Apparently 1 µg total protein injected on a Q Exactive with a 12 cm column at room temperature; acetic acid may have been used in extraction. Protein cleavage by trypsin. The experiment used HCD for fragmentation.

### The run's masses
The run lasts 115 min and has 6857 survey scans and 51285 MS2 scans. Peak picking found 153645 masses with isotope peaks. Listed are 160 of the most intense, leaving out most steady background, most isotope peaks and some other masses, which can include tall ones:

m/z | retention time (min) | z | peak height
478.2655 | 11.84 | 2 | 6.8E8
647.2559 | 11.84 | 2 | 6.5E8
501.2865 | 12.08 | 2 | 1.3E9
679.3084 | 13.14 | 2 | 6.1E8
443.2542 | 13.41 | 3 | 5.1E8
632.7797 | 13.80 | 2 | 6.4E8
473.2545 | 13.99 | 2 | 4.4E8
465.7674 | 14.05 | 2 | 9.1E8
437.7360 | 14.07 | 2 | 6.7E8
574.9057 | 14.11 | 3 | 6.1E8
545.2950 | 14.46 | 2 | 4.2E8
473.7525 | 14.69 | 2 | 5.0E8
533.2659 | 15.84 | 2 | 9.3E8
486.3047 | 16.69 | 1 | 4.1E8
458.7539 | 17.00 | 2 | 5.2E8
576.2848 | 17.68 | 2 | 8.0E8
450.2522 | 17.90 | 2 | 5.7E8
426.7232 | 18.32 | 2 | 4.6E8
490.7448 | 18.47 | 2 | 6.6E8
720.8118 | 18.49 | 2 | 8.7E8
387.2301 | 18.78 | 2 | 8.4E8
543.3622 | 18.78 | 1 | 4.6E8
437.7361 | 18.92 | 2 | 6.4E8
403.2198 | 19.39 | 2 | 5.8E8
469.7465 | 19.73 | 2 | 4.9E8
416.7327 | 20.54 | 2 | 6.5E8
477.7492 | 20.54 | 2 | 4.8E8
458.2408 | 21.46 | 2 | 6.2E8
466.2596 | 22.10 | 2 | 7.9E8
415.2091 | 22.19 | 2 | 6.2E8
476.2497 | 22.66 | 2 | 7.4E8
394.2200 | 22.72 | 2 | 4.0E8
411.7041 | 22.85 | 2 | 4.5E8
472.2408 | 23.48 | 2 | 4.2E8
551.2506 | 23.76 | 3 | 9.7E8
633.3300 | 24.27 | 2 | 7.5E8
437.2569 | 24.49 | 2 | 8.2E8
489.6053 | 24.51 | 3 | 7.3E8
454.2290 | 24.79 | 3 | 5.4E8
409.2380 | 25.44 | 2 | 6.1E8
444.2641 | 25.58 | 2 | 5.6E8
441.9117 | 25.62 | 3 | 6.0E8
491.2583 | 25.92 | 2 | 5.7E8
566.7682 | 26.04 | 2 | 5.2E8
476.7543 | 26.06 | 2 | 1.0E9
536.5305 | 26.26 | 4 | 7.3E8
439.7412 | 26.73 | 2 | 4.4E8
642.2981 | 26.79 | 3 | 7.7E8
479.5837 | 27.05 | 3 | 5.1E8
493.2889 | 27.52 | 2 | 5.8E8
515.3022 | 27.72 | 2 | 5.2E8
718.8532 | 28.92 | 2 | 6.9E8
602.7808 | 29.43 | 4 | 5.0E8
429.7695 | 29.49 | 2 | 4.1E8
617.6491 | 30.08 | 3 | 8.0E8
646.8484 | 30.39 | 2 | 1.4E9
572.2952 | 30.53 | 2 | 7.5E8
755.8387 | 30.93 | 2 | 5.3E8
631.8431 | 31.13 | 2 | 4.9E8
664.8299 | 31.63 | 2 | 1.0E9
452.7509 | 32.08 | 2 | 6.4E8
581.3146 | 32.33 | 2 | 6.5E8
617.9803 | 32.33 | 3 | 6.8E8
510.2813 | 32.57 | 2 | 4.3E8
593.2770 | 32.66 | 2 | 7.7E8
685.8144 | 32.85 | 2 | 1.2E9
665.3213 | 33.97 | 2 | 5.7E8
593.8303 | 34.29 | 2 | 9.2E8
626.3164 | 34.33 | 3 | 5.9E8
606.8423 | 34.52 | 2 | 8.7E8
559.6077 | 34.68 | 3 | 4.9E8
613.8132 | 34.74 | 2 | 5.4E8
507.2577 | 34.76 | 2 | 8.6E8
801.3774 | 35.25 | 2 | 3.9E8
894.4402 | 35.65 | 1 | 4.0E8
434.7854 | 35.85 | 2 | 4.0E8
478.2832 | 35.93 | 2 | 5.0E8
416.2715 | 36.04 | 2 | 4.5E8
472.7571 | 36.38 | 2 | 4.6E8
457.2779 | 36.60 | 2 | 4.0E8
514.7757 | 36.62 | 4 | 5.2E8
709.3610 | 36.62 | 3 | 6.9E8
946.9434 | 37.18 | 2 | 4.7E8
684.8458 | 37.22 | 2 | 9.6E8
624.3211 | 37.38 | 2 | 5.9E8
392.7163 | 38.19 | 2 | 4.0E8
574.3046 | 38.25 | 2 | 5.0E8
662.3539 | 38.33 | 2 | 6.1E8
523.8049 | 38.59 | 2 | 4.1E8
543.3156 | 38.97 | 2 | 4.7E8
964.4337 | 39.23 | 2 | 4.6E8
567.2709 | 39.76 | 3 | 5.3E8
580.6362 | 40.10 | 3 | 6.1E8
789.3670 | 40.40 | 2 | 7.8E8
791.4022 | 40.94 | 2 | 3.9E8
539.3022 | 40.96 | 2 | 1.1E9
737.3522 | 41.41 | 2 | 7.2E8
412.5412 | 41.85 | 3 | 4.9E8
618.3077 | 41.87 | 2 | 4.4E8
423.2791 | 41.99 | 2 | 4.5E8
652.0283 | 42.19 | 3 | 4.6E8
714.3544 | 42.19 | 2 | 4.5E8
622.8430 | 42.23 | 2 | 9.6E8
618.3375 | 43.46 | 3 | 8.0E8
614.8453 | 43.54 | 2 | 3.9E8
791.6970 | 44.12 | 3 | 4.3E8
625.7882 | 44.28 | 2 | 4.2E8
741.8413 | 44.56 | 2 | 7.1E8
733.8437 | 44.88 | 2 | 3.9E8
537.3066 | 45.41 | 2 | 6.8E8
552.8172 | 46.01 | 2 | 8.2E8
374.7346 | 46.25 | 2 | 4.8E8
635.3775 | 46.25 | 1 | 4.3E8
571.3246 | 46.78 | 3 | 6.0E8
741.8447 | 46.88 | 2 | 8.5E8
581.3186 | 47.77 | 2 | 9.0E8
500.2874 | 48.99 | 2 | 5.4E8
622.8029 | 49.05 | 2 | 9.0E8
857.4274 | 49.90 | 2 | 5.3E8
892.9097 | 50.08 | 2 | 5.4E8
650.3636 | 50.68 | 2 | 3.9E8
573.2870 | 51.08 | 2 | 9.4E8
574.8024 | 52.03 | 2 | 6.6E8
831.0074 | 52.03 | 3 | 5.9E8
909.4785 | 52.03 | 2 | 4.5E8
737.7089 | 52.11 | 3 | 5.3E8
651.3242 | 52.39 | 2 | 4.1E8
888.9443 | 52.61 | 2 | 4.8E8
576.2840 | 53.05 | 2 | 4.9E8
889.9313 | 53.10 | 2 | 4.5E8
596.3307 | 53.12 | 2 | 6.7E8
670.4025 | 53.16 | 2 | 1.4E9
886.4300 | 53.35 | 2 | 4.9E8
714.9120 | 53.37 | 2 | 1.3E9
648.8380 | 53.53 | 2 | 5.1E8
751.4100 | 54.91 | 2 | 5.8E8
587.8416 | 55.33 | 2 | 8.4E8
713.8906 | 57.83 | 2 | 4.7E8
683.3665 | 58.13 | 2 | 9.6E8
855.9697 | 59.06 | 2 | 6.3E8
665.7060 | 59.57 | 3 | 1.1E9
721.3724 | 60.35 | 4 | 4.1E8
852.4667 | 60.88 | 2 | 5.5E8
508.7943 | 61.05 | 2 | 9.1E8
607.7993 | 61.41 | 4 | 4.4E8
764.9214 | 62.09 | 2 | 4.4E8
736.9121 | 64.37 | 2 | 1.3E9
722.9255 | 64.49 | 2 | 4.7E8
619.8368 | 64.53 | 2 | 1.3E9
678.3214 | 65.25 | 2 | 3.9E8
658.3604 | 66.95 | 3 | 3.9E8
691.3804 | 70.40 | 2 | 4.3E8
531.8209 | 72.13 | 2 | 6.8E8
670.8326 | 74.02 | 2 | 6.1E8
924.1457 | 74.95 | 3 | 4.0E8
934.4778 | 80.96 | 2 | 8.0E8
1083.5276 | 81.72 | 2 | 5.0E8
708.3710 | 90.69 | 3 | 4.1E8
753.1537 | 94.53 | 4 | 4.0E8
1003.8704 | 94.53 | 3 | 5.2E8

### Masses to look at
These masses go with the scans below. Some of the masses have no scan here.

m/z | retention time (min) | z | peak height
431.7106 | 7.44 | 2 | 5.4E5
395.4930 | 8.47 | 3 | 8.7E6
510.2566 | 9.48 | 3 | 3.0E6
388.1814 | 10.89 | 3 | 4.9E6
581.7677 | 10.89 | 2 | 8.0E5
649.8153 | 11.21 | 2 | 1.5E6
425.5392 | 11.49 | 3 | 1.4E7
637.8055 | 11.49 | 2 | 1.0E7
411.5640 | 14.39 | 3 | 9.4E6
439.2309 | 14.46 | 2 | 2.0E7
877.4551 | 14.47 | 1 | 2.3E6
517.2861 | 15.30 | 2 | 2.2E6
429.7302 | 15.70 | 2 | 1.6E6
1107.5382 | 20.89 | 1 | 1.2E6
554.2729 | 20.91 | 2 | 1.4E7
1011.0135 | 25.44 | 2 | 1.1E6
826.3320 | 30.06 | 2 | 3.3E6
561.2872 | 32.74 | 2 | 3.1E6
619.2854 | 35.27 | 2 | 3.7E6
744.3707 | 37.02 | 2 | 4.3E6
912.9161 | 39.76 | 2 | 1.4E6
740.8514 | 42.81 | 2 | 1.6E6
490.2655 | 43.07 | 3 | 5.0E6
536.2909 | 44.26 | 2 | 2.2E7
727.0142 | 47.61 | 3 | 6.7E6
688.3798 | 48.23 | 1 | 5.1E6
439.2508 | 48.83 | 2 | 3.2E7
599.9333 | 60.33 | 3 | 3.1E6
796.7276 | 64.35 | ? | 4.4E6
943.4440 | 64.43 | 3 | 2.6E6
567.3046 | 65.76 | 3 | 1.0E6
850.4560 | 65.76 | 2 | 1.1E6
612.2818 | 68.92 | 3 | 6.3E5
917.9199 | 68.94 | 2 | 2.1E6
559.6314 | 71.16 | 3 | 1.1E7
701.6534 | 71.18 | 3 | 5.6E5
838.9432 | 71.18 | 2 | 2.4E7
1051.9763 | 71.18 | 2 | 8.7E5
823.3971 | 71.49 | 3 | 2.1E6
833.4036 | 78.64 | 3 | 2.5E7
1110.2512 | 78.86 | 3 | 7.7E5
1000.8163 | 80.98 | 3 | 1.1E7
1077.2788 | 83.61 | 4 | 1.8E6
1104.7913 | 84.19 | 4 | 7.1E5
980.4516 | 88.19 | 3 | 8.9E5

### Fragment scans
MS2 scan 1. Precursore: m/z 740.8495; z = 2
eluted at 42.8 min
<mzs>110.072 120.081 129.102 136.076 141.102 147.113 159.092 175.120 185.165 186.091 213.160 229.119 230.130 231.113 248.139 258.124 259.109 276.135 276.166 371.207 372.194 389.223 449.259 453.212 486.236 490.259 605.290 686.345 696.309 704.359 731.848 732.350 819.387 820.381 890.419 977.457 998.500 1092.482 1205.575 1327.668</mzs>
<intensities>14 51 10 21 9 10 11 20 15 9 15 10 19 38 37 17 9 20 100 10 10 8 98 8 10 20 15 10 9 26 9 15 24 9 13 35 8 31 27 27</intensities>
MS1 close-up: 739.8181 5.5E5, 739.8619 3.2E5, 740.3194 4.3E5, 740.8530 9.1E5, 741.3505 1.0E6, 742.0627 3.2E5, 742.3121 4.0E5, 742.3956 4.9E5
Matches:
- QFLDSADVDVDTR, very high
Labelled peaks: 175.120: y1 +R; 276.166: y2 +T; 490.259: y4 +VD; 605.290: y5 +D; 704.359: y6 +V; 819.387: y7 +D; 890.419: y8 +A; 977.457: y9 +S; 1092.482: y10 +D; 1205.575: y11 +L; 276.135: b2 +QF; 389.223: b3 +L; 686.345: y6-H2O; 258.124: b2-H2O; 259.109: b2-NH3; 371.207: b3-H2O; 372.194: b3-NH3; 486.236: b4-H2O; 248.139: a2; 731.848: parent-H2O++; 229.119: internal-LD; 120.081: Imm-F; 732.350: parent-H2O++ isotope

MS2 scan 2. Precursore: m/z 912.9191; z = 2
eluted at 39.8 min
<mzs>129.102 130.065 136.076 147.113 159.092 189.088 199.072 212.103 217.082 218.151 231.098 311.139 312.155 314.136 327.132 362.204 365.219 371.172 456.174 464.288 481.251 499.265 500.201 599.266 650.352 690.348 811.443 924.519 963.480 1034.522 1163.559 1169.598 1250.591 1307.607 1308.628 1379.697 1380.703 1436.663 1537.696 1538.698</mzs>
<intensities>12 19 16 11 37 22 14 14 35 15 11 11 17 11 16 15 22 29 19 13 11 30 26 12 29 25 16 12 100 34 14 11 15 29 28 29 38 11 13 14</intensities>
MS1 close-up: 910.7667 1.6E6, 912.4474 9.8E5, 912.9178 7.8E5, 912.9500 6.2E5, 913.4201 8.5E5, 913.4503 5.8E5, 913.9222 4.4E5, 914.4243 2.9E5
Matches:
- WTTEGSEAPTDGEVFAK, very high
Labelled peaks: 147.113: y1 +K; 218.151: y2 +A; 365.219: y3 +F; 464.288: y4 +V; 650.352: y6 +GE; 963.480: y9 +PTD; 1034.522: y10 +A; 1163.559: y11 +E; 1250.591: y12 +S; 1307.607: y13 +G; 1436.663: y14 +E; 1537.696: y15 +T; 129.102: y1-H2O; 371.172: b3-H2O; 189.088: internal-SE-CO; 199.072: internal-SE-H2O; 217.082: internal-SE; 231.098: internal-TE; 314.136: internal-PTD; 500.201: internal-PTDGE; 599.266: internal-PTDGEV; 159.092: Imm-W; 1538.698: y15 isotope

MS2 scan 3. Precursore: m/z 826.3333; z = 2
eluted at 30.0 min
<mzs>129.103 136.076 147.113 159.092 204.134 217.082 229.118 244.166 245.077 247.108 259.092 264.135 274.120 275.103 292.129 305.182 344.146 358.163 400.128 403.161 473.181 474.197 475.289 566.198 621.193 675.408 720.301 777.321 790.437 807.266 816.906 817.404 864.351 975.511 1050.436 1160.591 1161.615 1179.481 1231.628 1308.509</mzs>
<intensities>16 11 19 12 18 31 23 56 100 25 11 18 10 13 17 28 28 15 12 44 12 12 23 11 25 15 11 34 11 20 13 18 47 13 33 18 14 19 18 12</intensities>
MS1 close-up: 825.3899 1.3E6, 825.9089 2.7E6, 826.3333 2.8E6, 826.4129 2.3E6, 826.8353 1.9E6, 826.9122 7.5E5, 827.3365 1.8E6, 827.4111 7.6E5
Matches:
- DEVEEWSGSC[Carbamidomethyl]NDPK, very high
Labelled peaks: 147.113: y1 +K; 244.166: y2 +P; 720.301: y6; 777.321: y7 +G; 864.351: y8 +S; 1050.436: y9 +W; 1179.481: y10 +E; 1308.509: y11 +E; 245.077: b2 +DE; 344.146: b3 +V; 129.103: y1-H2O; 217.082: a2; 229.118: internal-EV; 259.092: internal-EE; 274.120: internal-WS; 358.163: internal-EVE; 403.161: internal-EWS; 159.092: Imm-W

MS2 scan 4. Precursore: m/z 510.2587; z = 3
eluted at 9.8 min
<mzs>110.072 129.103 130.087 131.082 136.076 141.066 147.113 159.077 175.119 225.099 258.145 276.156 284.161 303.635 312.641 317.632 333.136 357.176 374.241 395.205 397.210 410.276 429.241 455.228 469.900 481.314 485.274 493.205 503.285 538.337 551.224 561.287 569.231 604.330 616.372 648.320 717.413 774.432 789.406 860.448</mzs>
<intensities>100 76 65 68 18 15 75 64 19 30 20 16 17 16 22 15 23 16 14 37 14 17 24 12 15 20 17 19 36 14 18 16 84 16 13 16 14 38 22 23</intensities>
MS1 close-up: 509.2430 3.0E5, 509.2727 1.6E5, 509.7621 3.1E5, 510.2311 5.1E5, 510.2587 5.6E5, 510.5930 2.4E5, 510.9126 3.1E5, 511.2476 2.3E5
Matches:
- KPLAAGNDNSGEVEK, very high
Labelled peaks: 147.113: y1 +K; 276.156: y2 +E; 561.287: y5 +GEV; 648.320: y6 +S; 410.276: b4; 481.314: b5 +A; 538.337: b6 +G; 129.103: y1-H2O; 130.087: y1-NH3; 258.145: y2-H2O

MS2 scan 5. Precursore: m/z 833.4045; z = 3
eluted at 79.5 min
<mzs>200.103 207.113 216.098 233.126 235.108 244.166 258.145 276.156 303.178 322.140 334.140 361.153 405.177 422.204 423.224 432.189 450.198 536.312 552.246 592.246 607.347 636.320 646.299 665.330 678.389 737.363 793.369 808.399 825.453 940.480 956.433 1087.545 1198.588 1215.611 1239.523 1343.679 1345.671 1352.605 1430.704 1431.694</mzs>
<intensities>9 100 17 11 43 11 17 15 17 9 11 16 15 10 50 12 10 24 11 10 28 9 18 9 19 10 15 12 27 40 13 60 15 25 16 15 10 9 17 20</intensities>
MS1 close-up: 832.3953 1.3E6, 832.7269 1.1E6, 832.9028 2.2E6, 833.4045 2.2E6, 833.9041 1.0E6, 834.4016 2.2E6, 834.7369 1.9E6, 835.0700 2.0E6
Matches:
- LADSANSDHSLLAMLYFPMDQR via the M+3 peak, low
Labelled peaks: 303.178: y2 +QR; 646.299: y5 +PMD; 793.369: y6 +F; 956.433: y7 +Y

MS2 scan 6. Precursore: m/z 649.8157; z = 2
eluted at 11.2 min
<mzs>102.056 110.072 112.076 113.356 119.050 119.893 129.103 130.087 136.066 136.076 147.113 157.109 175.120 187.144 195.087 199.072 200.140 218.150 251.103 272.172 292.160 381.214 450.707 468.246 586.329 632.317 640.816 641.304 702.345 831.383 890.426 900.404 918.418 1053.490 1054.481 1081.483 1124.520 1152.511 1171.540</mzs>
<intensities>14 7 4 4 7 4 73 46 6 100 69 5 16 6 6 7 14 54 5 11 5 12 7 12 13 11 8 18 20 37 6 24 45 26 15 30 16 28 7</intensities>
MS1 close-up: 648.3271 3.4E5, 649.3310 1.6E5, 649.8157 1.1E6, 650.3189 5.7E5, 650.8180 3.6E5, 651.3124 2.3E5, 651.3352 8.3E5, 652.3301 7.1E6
Matches:
- RLESSEESYAK, very high
Labelled peaks: 147.113: y1 +K; 218.150: y2 +A; 381.214: y3 +Y; 468.246: y4 +S; 900.404: y8; 702.345: b6; 831.383: b7 +E; 918.418: b8 +S; 1081.483: b9 +Y; 1152.511: b10 +A; 129.103: y1-H2O; 130.087: y1-NH3; 200.140: y2-H2O; 1124.520: y10-H2O; 890.426: a8; 1053.490: a9; 640.816: parent-H2O++; 641.304: parent-NH3++; 251.103: internal-SY; 102.056: Imm-E; 136.076: Imm-Y

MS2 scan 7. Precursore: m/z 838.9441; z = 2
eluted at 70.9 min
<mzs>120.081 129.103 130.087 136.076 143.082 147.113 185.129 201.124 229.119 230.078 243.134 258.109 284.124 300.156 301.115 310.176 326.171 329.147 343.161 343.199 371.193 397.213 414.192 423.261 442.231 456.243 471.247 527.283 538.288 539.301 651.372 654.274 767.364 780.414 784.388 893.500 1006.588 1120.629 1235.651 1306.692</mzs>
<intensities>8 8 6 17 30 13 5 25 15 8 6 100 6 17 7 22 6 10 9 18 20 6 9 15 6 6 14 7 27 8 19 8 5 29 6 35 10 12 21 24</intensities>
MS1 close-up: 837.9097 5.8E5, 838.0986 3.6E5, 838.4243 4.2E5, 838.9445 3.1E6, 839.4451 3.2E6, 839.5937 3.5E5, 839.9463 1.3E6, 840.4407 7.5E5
Matches:
- AADLADNLIEIDLYK, very high
Labelled peaks: 147.113: y1 +K; 310.176: y2 +Y; 423.261: y3 +L; 538.288: y4 +D; 651.372: y5 +I; 780.414: y6 +E; 893.500: y7 +I; 1006.588: y8 +L; 1120.629: y9 +N; 1235.651: y10 +D; 1306.692: y11 +A; 143.082: b2 +AA; 258.109: b3 +D; 371.193: b4 +L; 442.231: b5 +A; 784.388: b8 +DNL; 129.103: y1-H2O; 130.087: y1-NH3; 654.274: b7-NH3; 767.364: b8-NH3; 343.199: a4; 185.129: internal-LA; 201.124: internal-DL-CO; 229.119: internal-DL; 230.078: internal-DN; 243.134: internal-IE; 300.156: internal-ADL; 301.115: internal-ADN; 343.161: internal-DNL; 456.243: internal-DNLI; 471.247: internal-IEID; 136.076: Imm-Y

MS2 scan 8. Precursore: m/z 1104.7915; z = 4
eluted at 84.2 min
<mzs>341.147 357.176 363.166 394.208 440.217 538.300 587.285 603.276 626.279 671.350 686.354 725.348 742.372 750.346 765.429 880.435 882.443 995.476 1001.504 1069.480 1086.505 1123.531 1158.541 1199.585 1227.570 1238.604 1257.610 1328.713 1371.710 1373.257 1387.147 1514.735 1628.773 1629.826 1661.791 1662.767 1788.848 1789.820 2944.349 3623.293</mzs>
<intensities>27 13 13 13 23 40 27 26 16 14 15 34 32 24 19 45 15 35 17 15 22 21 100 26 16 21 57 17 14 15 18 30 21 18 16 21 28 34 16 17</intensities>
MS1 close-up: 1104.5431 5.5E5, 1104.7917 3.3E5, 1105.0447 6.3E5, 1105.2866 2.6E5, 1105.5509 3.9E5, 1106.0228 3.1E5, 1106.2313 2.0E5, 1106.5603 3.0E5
Matches:
- SAIENAGVPVLTMEQTEGLPDQVFVC[Carbamidomethyl]NSGLVYDDQVYLSR via the M+2 peak, high
Labelled peaks: 538.300: y4; 765.429: y6 +QV; 880.435: y7 +D; 995.476: y8 +D; 1158.541: y9 +Y; 1257.610: y10 +V; 1514.735: y13 +SGL; 1628.773: y14 +N; 1788.848: y15 +C[Carbamidomethyl]; 1387.147: y24++; 742.372: b8; 626.279: b7-NH3; 725.348: b8-NH3; 341.147: internal-PDQ; 357.176: internal-IEN; 440.217: internal-PDQV; 587.285: internal-PDQVF; 686.354: internal-PDQVFV

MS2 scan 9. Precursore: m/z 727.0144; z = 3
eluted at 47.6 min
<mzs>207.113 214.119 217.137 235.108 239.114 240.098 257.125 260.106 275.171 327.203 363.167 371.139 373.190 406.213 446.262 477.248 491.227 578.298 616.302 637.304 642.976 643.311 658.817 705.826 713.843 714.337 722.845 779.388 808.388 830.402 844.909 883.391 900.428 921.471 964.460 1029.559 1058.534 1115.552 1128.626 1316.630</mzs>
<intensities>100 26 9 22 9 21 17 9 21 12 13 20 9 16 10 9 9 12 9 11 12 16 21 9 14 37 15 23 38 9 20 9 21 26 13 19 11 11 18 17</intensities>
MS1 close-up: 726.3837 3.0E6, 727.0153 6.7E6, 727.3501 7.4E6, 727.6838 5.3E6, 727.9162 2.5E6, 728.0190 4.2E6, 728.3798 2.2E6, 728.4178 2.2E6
Matches:
- SFQQMIQSNGHLTETAMGAK, very high
Labelled peaks: 275.171: y3 +GAK; 406.213: y4 +M; 477.248: y5 +A; 578.298: y6 +T; 808.388: y8 +TE; 921.471: y9 +L; 1058.534: y10 +H; 1115.552: y11 +G; 1316.630: y13 +SN; 658.817: y13++; 722.845: y14++ +Q; 779.388: y15++ +I; 844.909: y16++ +M; 235.108: b2 +SF; 363.167: b3 +Q; 491.227: b4 +Q; 713.843: y14-H2O++; 714.337: y14-NH3++; 900.428: y17-NH3++; 964.460: y18-NH3++; 207.113: a2; 257.125: internal-QQ; 260.106: internal-QM; 373.190: internal-QMI

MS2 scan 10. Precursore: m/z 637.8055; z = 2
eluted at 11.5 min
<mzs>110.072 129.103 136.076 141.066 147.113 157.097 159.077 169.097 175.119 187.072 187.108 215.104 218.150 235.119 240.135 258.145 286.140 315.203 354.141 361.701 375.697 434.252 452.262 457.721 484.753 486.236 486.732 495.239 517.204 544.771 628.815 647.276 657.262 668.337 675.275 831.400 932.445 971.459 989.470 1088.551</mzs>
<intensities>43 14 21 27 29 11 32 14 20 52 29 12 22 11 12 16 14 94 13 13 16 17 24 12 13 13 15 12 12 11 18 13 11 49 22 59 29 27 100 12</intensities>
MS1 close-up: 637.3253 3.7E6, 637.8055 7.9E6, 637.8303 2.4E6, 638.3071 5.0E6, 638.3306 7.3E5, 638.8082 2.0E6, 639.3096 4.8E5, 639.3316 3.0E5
Matches:
- ADVGTYSEHPAK, very high
Labelled peaks: 147.113: y1 +K; 218.150: y2 +A; 315.203: y3 +P; 452.262: y4 +H; 668.337: y6 +SE; 831.400: y7 +Y; 932.445: y8 +T; 989.470: y9 +G; 495.239: y9++; 544.771: y10++ +V; 187.072: b2 +AD; 286.140: b3 +V; 129.103: y1-H2O; 434.252: y4-H2O; 457.721: y8-H2O++; 971.459: y9-H2O; 486.236: y9-H2O++; 159.077: a2; 258.145: a3; 157.097: internal-VG; 169.097: internal-PA; 187.108: internal-DV-CO; 215.104: internal-DV; 235.119: internal-HP; 354.141: internal-SEH; 517.204: internal-YSEH; 110.072: Imm-H; 136.076: Imm-Y

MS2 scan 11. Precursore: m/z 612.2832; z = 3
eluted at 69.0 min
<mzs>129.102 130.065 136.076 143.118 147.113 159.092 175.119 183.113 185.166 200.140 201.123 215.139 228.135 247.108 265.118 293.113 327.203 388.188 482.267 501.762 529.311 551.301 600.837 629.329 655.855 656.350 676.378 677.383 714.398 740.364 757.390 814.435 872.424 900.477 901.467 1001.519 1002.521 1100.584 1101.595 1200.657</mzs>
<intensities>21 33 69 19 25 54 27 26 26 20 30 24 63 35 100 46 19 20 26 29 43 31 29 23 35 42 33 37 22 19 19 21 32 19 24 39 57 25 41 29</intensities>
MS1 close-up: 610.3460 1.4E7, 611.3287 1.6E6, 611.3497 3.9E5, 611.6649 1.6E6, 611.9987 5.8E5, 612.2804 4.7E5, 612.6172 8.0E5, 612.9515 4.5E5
Matches:
- LDGETWNFDQFSTFK, high
Labelled peaks: 147.113: y1 +K; 482.267: y4 +STF; 629.329: y5 +F; 757.390: y6 +Q; 872.424: y7 +D; 129.102: y1-H2O; 740.364: y6-NH3; 201.123: a2; 159.092: Imm-W
Likely also present: EYIVQVVTSHFGLSPR/3 at m/z 611.33, with 175.119: y1; 293.113: b2; 529.311: y5; 676.378: y6; 900.477: y8; 1001.519: y9; 1100.584: y10

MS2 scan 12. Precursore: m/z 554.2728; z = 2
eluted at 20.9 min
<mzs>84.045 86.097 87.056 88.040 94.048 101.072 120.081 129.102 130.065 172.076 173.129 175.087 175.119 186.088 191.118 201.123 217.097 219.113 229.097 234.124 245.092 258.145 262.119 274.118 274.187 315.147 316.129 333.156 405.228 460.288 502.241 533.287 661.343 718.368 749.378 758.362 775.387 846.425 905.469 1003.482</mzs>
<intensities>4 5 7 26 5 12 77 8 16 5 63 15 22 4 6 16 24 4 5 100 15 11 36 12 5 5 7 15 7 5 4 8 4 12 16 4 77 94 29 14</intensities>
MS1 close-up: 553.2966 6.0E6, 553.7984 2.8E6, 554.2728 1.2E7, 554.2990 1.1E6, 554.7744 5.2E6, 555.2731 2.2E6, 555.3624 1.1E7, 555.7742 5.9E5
Matches:
- NFAGGQQMVR, very high
Labelled peaks: 175.119: y1 +R; 274.187: y2 +V; 405.228: y3 +M; 533.287: y4 +Q; 661.343: y5 +Q; 718.368: y6 +G; 775.387: y7 +G; 846.425: y8 +A; 262.119: b2 +NF; 333.156: b3 +A; 758.362: y7-NH3; 245.092: b2-NH3; 315.147: b3-H2O; 316.129: b3-NH3; 87.056: a1; 234.124: a2; 186.088: internal-GQ; 191.118: internal-FA-CO; 219.113: internal-FA; 84.045: Imm-Q-NH3; 101.072: Imm-Q; 120.081: Imm-F

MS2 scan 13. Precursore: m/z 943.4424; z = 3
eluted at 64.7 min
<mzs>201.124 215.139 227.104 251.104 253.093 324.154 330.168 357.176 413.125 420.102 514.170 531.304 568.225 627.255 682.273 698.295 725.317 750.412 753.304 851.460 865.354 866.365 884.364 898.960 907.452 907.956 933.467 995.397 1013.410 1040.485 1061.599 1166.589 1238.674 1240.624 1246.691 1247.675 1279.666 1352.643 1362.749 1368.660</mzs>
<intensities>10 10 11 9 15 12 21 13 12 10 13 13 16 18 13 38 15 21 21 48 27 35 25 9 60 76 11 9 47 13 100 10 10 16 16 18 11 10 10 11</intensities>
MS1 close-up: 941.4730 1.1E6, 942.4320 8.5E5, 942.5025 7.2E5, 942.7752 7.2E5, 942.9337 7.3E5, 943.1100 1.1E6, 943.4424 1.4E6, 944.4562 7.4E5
Matches:
- DHC[Carbamidomethyl]TLAWEPPEEDGGAPITGYIIER via the M+2 peak, high
Labelled peaks: 750.412: y6; 851.460: y7 +T; 1061.599: y9 +PI; 531.304: y9++; 1246.691: y12 +GGA; 907.452: y17++; 253.093: b2 +DH; 413.125: b3 +C[Carbamidomethyl]; 514.170: b4 +T; 627.255: b5 +L; 698.295: b6 +A; 884.364: b7 +W; 1013.410: b8 +E; 866.365: b7-H2O; 995.397: b8-H2O; 215.139: internal-TL; 227.104: internal-EP; 324.154: internal-EPP; 568.225: internal-PPEED; 907.956: y17++ isotope

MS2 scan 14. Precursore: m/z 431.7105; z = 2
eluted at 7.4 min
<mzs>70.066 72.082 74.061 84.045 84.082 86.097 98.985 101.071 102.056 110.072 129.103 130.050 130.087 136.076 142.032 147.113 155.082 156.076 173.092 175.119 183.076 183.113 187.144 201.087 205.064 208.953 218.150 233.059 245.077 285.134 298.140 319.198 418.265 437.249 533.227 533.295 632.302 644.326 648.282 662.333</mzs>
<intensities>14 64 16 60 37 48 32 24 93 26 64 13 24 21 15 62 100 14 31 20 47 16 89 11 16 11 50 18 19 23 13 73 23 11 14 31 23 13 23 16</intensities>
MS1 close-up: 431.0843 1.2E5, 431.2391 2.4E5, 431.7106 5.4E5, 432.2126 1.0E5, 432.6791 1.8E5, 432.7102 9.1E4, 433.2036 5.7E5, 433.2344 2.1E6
Matches:
- EAEDVTAK, very high
Labelled peaks: 147.113: y1 +K; 218.150: y2 +A; 319.198: y3 +T; 418.265: y4 +V; 533.295: y5 +D; 662.333: y6 +E; 201.087: b2 +EA; 129.103: y1-H2O; 130.087: y1-NH3; 644.326: y6-H2O; 183.076: b2-H2O; 102.056: a1; 173.092: a2; 245.077: internal-ED; 72.082: Imm-V; 74.061: Imm-T; 84.045: Imm-E-H2O; 84.082: Imm-K-NH3

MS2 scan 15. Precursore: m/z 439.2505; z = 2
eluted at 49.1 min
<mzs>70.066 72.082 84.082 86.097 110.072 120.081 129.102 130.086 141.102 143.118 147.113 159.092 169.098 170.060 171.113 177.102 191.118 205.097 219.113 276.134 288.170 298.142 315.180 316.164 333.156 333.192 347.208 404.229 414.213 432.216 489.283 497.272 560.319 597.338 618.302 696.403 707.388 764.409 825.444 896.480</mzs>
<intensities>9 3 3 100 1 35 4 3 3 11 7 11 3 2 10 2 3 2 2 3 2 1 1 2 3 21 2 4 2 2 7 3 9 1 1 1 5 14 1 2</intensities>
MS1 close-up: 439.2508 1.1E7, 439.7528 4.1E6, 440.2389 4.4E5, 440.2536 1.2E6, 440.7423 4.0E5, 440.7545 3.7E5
Matches:
- LGFAGVWK, very high
Labelled peaks: 147.113: y1 +K; 333.192: y2 +W; 489.283: y4 +GV; 560.319: y5 +A; 707.388: y6 +F; 764.409: y7 +G; 171.113: b2 +LG; 129.102: y1-H2O; 130.086: y1-NH3; 315.180: y2-H2O; 316.164: y2-NH3; 143.118: a2; 177.102: internal-GF-CO; 191.118: internal-FA-CO; 205.097: internal-GF; 219.113: internal-FA; 276.134: internal-GFA; 333.156: internal-GFAG; 414.213: internal-AGVW; 72.082: Imm-V; 84.082: Imm-K-NH3; 86.097: Imm-L/I; 120.081: Imm-F; 159.092: Imm-W

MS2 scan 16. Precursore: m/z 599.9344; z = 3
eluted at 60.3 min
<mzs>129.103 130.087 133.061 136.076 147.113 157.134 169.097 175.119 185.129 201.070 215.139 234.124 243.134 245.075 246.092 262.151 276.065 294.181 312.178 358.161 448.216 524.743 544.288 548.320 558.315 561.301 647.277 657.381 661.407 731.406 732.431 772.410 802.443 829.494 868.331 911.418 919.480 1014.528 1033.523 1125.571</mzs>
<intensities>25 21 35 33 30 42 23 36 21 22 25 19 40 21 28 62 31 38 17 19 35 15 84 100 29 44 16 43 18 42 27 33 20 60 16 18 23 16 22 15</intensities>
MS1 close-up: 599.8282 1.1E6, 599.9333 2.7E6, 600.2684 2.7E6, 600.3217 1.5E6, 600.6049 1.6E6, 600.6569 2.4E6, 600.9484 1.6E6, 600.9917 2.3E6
Matches:
- MNFLDEHDEELMFK, high
Labelled peaks: 147.113: y1 +K; 294.181: y2 +F; 911.418: y7; 524.743: y8++ +H; 246.092: b2 +MN; 129.103: y1-H2O; 130.087: y1-NH3
Likely also present: VDQHIGVTFAGLIADSR/3 at m/z 600.32, with 175.119: y1; 262.151: y2; 448.216: y4; 561.301: y5; 731.406: y7; 802.443: y8; 1125.571: b11

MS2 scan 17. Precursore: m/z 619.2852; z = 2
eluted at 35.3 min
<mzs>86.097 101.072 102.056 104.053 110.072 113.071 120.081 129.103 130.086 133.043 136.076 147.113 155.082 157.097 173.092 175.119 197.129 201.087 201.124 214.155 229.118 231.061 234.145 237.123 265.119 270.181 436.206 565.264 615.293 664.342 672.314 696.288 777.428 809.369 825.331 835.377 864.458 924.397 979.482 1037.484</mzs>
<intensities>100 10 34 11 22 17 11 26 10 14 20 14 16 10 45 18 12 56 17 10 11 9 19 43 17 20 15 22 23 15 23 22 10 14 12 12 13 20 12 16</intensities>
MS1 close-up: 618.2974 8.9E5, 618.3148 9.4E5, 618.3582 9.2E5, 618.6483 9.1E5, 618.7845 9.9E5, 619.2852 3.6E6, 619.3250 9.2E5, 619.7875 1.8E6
Matches:
- AELDLMESDSK, very high
Labelled peaks: 147.113: y1 +K; 234.145: y2 +S; 436.206: y4 +SD; 696.288: y6 +ME; 809.369: y7 +L; 924.397: y8 +D; 1037.484: y9 +L; 201.087: b2 +AE; 129.103: y1-H2O; 130.086: y1-NH3; 173.092: a2; 201.124: internal-LD-CO; 229.118: internal-LD; 86.097: Imm-L/I; 102.056: Imm-E; 104.053: Imm-M

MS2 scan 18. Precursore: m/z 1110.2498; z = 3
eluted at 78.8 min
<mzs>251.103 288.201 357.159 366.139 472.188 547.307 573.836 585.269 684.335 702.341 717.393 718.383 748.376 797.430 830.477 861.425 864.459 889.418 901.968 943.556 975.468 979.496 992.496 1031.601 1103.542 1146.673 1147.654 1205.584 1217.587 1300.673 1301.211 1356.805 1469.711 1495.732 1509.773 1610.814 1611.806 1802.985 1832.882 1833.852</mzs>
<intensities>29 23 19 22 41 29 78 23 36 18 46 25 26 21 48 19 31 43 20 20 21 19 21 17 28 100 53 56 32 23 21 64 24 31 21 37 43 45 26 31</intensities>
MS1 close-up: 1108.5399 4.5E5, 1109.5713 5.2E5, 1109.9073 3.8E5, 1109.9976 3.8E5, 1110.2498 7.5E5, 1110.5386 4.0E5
Matches:
- SYTSSTTPMQDLVLPDSFPLPPLQVHLSQK via the M+2 peak, low
Labelled peaks: 1146.673: y10; 573.836: y10++; 1356.805: y12 +PL; 1802.985: y16; 251.103: b2 +SY; 1031.601: y9-H2O; 357.159: internal-PMQ; 472.188: internal-PMQD; 585.269: internal-PMQDL

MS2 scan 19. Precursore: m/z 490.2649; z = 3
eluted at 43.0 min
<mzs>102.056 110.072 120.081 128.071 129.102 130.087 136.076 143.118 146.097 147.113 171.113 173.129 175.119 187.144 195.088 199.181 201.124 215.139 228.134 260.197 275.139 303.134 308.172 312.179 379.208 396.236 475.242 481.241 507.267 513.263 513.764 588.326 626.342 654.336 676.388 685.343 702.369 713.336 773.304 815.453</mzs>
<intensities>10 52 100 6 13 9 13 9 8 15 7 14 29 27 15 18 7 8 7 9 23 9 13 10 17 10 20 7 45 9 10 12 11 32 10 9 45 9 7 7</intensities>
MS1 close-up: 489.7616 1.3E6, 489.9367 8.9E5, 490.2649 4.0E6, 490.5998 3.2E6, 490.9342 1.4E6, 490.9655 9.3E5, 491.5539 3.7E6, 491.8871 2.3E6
Matches:
- HGIAQFINLYHR, very high
Labelled peaks: 175.119: y1 +R; 312.179: y2 +H; 475.242: y3 +Y; 588.326: y4 +L; 702.369: y5 +N; 815.453: y6 +I; 195.088: b2 +HG; 308.172: b3 +I; 379.208: b4 +A; 507.267: b5 +Q; 654.336: b6 +F; 685.343: y5-NH3; 626.342: a6; 143.118: internal-GI-CO; 171.113: internal-GI; 228.134: internal-IN; 110.072: Imm-H; 120.081: Imm-F; 136.076: Imm-Y

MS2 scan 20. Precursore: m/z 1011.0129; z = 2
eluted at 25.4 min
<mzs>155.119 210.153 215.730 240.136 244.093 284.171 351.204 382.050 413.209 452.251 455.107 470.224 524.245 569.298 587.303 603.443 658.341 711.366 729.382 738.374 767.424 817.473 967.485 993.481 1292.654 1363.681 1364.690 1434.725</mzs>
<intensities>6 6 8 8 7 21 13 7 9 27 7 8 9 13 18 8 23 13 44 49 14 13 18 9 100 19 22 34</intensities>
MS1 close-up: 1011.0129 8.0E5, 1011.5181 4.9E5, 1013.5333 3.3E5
Matches:
- KEETVAAPLDSAAPVEEHK, high
Labelled peaks: 284.171: y2 +HK; 413.209: y3 +E; 738.374: y6 +PVE; 967.485: y9 +SAA; 1292.654: y12 +PLD; 1363.681: y13 +A; 1434.725: y14 +A; 587.303: b5; 658.341: b6 +A; 729.382: b7 +A; 524.245: y4-H2O; 240.136: b2-H2O; 470.224: b4-H2O; 569.298: b5-H2O; 711.366: b7-H2O; 1364.690: y13 isotope

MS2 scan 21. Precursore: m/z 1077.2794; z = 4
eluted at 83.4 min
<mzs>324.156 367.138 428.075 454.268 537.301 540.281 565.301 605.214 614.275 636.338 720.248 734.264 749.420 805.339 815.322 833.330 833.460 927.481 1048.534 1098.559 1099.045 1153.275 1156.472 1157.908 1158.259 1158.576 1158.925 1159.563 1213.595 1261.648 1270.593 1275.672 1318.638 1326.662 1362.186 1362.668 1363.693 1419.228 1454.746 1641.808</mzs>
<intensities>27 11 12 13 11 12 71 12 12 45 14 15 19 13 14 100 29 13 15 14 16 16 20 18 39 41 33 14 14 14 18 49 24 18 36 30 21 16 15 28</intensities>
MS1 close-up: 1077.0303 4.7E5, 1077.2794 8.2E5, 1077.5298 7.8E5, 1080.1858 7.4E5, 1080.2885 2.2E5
Matches:
- LDGC[Carbamidomethyl]C[Carbamidomethyl]QVPPELQALANDNDVQLLVHNDPTPFPTNNIFK via the M+2 peak, low
Labelled peaks: 833.460: y7; 1275.672: y11; 1641.808: y14 +HND; 927.481: y16++ +LV; 1326.662: y23++; 1362.186: y24++ +A; 1157.908: y31+++; 734.264: b6; 833.330: b7 +V; 1156.472: b10 +PPE; 815.322: b7-H2O; 805.339: a7; 324.156: internal-PPE; 367.138: internal-HND; 540.281: internal-PTPFP; 565.301: internal-PPELQ; 636.338: internal-PPELQA

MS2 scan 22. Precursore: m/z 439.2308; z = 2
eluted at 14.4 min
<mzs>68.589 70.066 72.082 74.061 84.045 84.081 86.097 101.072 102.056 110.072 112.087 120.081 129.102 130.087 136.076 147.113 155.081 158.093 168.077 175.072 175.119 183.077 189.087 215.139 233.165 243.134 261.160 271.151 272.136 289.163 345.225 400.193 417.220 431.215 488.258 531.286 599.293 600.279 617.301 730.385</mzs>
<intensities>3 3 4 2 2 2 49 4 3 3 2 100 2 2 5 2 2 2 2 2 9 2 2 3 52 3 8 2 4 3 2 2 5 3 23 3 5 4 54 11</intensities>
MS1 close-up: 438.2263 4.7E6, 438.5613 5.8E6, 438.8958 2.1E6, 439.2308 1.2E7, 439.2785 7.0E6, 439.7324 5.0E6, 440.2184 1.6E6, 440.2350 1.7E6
Matches:
- FLEAQNR, very high
Labelled peaks: 175.119: y1 +R; 289.163: y2 +N; 417.220: y3 +Q; 488.258: y4 +A; 617.301: y5 +E; 730.385: y6 +L; 261.160: b2 +FL; 158.093: y1-NH3; 271.151: y2-H2O; 272.136: y2-NH3; 400.193: y3-NH3; 599.293: y5-H2O; 600.279: y5-NH3; 233.165: a2; 215.139: internal-LE-CO; 243.134: internal-LE; 84.045: Imm-E-H2O; 86.097: Imm-L/I; 101.072: Imm-Q; 102.056: Imm-E; 112.087: Imm-R-NH3; 120.081: Imm-F

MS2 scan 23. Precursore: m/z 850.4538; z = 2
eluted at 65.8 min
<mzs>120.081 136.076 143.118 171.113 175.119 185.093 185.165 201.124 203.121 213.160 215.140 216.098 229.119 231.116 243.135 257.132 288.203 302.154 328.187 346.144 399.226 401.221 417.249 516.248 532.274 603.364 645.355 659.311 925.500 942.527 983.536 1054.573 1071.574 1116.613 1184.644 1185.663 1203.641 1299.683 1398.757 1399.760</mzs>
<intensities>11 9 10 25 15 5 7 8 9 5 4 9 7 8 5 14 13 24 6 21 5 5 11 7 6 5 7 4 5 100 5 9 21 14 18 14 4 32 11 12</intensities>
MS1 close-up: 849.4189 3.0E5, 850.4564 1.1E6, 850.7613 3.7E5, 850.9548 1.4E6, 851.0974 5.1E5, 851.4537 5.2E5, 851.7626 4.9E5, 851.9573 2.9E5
Matches:
- AVMVDLEPTVIDEIR, very high
Labelled peaks: 175.119: y1 +R; 288.203: y2 +I; 417.249: y3 +E; 532.274: y4 +D; 645.355: y5 +I; 942.527: y8 +PTV; 1071.574: y9 +E; 1184.644: y10 +L; 1299.683: y11 +D; 1398.757: y12 +V; 171.113: b2 +AV; 302.154: b3 +M; 401.221: b4 +V; 516.248: b5 +D; 925.500: y8-NH3; 143.118: a2; 185.165: internal-VI-CO; 201.124: internal-TV; 203.121: internal-VM-CO; 213.160: internal-VI; 215.140: internal-LE-CO; 229.119: internal-DL; 231.116: internal-VM; 243.135: internal-LE; 328.187: internal-VDL; 346.144: internal-MVD; 1399.760: y12 isotope

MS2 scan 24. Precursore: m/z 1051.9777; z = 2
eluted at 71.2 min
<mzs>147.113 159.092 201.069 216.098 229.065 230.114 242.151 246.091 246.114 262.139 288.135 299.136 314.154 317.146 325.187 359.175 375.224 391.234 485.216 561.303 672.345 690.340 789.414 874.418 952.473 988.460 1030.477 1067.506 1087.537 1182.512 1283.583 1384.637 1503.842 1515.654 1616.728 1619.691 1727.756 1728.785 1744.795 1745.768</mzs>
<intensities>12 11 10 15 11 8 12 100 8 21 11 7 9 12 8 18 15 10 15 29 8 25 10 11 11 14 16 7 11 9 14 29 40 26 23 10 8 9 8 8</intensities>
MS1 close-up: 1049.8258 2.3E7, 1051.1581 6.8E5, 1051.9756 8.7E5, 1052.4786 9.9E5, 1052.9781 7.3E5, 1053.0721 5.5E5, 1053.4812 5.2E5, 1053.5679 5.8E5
Matches:
- MNIQTMTTDDYVEWLDK, very high
Labelled peaks: 147.113: y1 +K; 262.139: y2 +D; 375.224: y3 +L; 561.303: y4 +W; 690.340: y5 +E; 789.414: y6 +V; 952.473: y7 +Y; 1067.506: y8 +D; 1283.583: y10 +TD; 1384.637: y11 +T; 1515.654: y12 +M; 1616.728: y13 +T; 1744.795: y14 +Q; 246.091: b2 +MN; 359.175: b3 +I; 672.345: y5-H2O; 1727.756: y14-NH3; 229.065: b2-NH3; 230.114: internal-QT; 242.151: internal-IQ; 159.092: Imm-W

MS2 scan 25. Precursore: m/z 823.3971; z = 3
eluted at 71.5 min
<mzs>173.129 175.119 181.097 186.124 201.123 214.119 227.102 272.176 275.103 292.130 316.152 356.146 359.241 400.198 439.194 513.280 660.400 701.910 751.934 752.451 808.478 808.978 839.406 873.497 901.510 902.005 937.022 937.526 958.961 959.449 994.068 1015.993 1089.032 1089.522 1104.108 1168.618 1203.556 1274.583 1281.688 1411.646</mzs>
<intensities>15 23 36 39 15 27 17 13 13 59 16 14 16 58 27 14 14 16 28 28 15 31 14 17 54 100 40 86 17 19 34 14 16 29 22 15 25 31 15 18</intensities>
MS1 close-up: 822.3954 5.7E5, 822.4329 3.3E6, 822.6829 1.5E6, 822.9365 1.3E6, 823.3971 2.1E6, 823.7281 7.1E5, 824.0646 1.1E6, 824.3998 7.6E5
Matches:
- YQFITLAGYHANSYSMFDLAR, very high
Labelled peaks: 175.119: y1 +R; 359.241: y3 +LA; 839.406: y7; 1089.522: y9 +SY; 1203.556: y10 +N; 1274.583: y11 +A; 1411.646: y12 +H; 958.961: y17++; 1089.032: y19++ +FI; 292.130: b2 +YQ; 439.194: b3 +F; 275.103: b2-NH3

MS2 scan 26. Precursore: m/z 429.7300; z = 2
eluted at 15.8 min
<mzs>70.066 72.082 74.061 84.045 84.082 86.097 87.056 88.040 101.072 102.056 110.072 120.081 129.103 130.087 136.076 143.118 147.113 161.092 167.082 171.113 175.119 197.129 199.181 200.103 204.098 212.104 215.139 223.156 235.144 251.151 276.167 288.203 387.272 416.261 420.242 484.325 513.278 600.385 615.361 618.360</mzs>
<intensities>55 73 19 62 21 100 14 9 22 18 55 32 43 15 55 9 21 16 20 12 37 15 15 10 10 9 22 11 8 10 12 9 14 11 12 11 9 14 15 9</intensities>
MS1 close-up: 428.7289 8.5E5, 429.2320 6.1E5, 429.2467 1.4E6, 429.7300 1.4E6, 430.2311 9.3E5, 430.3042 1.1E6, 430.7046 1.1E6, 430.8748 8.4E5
Matches: no confident match

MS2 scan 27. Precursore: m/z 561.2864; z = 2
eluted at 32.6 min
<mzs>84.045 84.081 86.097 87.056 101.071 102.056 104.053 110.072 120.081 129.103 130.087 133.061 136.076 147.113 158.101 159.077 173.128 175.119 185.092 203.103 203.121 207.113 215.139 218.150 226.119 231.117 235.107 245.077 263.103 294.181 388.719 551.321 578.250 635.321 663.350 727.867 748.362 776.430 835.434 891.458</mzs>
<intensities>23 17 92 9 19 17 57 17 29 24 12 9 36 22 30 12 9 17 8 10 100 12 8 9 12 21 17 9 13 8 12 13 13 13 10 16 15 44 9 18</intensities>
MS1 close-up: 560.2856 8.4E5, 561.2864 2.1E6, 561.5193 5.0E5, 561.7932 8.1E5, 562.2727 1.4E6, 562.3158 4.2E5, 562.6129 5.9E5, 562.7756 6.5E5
Matches:
- MVDPQTGVFK, very high
Labelled peaks: 147.113: y1 +K; 294.181: y2 +F; 551.321: y5 +TGV; 776.430: y7 +PQ; 388.719: y7++; 891.458: y8 +D; 231.117: b2 +MV; 129.103: y1-H2O; 130.087: y1-NH3; 203.121: a2; 159.077: internal-TG; 226.119: internal-PQ; 84.045: Imm-Q-NH3; 84.081: Imm-K-NH3; 101.071: Imm-Q; 104.053: Imm-M; 120.081: Imm-F

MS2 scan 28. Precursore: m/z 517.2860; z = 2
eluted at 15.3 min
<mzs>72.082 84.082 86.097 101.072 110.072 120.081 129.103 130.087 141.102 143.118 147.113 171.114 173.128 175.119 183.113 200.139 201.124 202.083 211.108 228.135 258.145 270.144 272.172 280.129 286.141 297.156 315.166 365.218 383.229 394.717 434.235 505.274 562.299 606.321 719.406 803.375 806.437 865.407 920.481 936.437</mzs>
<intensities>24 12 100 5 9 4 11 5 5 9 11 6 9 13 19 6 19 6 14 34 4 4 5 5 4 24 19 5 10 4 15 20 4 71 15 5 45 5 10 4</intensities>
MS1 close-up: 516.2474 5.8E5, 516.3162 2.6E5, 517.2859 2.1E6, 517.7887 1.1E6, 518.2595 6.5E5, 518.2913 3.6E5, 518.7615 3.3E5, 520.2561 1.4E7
Matches:
- LNSITAGTTR, very high
Labelled peaks: 175.119: y1 +R; 434.235: y4 +GTT; 505.274: y5 +A; 606.321: y6 +T; 719.406: y7 +I; 806.437: y8 +S; 920.481: y9 +N; 228.135: b2 +LN; 315.166: b3 +S; 394.717: y8-H2O++; 211.108: b2-NH3; 297.156: b3-H2O; 200.139: a2; 173.128: internal-SI-CO; 183.113: internal-SI-H2O; 201.124: internal-SI; 202.083: internal-NS; 86.097: Imm-L/I

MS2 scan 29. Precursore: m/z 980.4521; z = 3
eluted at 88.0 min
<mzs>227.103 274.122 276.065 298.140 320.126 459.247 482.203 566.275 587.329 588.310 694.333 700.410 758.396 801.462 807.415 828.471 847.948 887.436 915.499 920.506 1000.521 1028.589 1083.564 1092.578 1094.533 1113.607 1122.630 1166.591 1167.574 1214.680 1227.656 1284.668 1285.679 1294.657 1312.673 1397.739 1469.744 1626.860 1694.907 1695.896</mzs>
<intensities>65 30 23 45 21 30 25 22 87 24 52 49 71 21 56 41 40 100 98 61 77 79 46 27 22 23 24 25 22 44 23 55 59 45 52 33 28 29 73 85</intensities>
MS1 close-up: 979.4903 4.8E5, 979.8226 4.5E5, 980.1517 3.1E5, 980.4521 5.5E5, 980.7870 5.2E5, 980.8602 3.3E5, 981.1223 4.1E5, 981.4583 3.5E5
Matches:
- LC[Carbamidomethyl]DTSMTC[Carbamidomethyl]FEPEALGNLIEGIEFHR, high
Labelled peaks: 459.247: y3 +FHR; 758.396: y6 +GIE; 887.436: y7 +E; 1000.521: y8 +I; 1113.607: y9 +L; 1227.656: y10 +N; 1284.668: y11 +G; 1397.739: y12 +L; 847.948: y15++ +PEA; 274.122: b2 +LC[Carbamidomethyl]; 298.140: internal-PEA; 320.126: internal-TSM; 1285.679: y11 isotope

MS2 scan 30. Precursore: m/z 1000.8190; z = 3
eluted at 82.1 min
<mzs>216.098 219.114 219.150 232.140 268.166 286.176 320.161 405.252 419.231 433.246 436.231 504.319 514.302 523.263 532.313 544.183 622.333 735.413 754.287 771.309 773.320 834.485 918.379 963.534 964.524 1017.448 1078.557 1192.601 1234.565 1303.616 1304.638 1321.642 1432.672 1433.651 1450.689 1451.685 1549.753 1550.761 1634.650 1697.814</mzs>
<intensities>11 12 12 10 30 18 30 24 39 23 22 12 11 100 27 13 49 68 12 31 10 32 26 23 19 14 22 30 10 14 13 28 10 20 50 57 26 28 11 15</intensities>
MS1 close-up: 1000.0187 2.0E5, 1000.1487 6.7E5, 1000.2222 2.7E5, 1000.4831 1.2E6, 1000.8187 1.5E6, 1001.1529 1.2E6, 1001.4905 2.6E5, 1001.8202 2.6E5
Matches: unknown
A peptide near this m/z would explain some peaks: ITAFVPNDGC[Carbamidomethyl]LNFVEENDEVLVSGFGR/3 at m/z 1000.15, with 232.140: y2; 286.176: b3; 433.246: b4; 436.231: y4; 523.263: y5; 532.313: b5; 622.333: y6; 735.413: y7; 834.485: y8; 1078.557: y10; 1192.601: y11; 1321.642: y12; 1450.689: y13; 1549.753: y14

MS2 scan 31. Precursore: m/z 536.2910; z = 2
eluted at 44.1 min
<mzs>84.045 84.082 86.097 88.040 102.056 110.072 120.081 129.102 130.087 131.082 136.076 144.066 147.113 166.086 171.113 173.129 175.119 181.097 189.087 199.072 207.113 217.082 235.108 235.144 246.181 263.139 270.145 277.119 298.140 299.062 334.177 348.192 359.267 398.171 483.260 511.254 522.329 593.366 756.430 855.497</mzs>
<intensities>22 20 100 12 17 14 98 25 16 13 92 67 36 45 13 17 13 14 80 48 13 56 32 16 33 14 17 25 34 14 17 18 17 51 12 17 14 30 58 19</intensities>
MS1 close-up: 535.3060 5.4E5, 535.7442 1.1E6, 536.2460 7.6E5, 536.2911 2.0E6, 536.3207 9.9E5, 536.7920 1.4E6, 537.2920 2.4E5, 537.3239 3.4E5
Matches:
- DTVYAYIVK, very high
Labelled peaks: 147.113: y1 +K; 246.181: y2 +V; 359.267: y3 +I; 522.329: y4 +Y; 593.366: y5 +A; 756.430: y6 +Y; 855.497: y7 +V; 217.082: b2 +DT; 129.102: y1-H2O; 130.087: y1-NH3; 199.072: b2-H2O; 298.140: b3-H2O; 88.040: a1; 189.087: a2; 207.113: internal-YA-CO; 235.108: internal-YA; 235.144: internal-VY-CO; 263.139: internal-VY; 334.177: internal-VYA; 348.192: internal-AYI; 398.171: internal-YAY; 511.254: internal-YAYI; 84.082: Imm-K-NH3; 86.097: Imm-L/I; 136.076: Imm-Y

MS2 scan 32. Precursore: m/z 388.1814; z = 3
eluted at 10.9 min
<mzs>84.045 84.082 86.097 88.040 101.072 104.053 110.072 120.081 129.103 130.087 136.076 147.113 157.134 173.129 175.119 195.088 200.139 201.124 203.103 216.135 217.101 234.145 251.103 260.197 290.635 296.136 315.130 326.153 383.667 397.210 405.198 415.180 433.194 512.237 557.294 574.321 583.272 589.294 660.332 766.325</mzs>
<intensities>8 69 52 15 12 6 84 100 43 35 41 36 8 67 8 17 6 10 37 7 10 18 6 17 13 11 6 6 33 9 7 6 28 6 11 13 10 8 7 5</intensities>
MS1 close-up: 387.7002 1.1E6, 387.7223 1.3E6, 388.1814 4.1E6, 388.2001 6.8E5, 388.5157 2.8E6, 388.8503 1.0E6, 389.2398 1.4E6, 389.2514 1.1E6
Matches:
- HGTHFADYSK, very high
Labelled peaks: 147.113: y1 +K; 234.145: y2 +S; 397.210: y3 +Y; 512.237: y4 +D; 583.272: y5 +A; 195.088: b2 +HG; 296.136: b3 +T; 433.194: b4 +H; 217.101: b4++; 290.635: b5++ +F; 326.153: b6++ +A; 766.325: b7 +D; 383.667: b7++; 129.103: y1-H2O; 130.087: y1-NH3; 216.135: y2-H2O; 415.180: b4-H2O; 405.198: a4; 251.103: internal-YS; 84.082: Imm-K-NH3; 88.040: Imm-D; 110.072: Imm-H; 120.081: Imm-F; 136.076: Imm-Y

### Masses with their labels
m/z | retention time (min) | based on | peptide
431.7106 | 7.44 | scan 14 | EAEDVTAK
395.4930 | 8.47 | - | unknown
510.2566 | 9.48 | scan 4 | KPLAAGNDNSGEVEK
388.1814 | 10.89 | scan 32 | HGTHFADYSK
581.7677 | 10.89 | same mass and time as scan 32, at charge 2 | HGTHFADYSK
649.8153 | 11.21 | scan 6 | RLESSEESYAK
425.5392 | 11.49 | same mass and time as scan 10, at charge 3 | ADVGTYSEHPAK
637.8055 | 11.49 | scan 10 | ADVGTYSEHPAK
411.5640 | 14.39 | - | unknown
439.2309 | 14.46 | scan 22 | FLEAQNR
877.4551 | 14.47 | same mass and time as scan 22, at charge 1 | FLEAQNR
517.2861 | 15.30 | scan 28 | LNSITAGTTR
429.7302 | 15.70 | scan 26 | unknown
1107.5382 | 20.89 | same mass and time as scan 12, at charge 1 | NFAGGQQMVR
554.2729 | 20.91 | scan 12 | NFAGGQQMVR
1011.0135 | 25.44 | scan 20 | KEETVAAPLDSAAPVEEHK
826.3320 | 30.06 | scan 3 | DEVEEWSGSC[Carbamidomethyl]NDPK
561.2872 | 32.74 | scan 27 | MVDPQTGVFK
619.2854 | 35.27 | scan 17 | AELDLMESDSK
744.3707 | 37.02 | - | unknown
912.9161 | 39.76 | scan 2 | WTTEGSEAPTDGEVFAK
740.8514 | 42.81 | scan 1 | QFLDSADVDVDTR
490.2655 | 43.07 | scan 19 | HGIAQFINLYHR
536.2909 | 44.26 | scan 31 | DTVYAYIVK
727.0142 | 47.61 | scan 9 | SFQQMIQSNGHLTETAMGAK
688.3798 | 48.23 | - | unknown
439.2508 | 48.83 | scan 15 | LGFAGVWK
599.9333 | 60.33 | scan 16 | MNFLDEHDEELMFK
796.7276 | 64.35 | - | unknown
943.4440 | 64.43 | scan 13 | DHC[Carbamidomethyl]TLAWEPPEEDGGAPITGYIIER via the M+2 peak
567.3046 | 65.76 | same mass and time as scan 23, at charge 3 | AVMVDLEPTVIDEIR
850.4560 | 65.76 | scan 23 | AVMVDLEPTVIDEIR
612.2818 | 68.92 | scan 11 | LDGETWNFDQFSTFK
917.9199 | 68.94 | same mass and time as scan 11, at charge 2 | LDGETWNFDQFSTFK
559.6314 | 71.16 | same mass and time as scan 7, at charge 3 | AADLADNLIEIDLYK
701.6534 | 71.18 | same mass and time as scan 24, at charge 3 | MNIQTMTTDDYVEWLDK
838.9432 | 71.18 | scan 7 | AADLADNLIEIDLYK
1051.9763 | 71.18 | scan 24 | MNIQTMTTDDYVEWLDK
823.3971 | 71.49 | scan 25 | YQFITLAGYHANSYSMFDLAR
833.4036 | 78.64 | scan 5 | LADSANSDHSLLAMLYFPMDQR via the M+3 peak (uncertain)
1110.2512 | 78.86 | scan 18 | SYTSSTTPMQDLVLPDSFPLPPLQVHLSQK via the M+2 peak (uncertain)
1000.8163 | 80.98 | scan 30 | unknown
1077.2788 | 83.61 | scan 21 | LDGC[Carbamidomethyl]C[Carbamidomethyl]QVPPELQALANDNDVQLLVHNDPTPFPTNNIFK via the M+2 peak (uncertain)
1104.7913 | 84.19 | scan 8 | SAIENAGVPVLTMEQTEGLPDQVFVC[Carbamidomethyl]NSGLVYDDQVYLSR via the M+2 peak
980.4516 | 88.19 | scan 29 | LC[Carbamidomethyl]DTSMTC[Carbamidomethyl]FEPEALGNLIEGIEFHR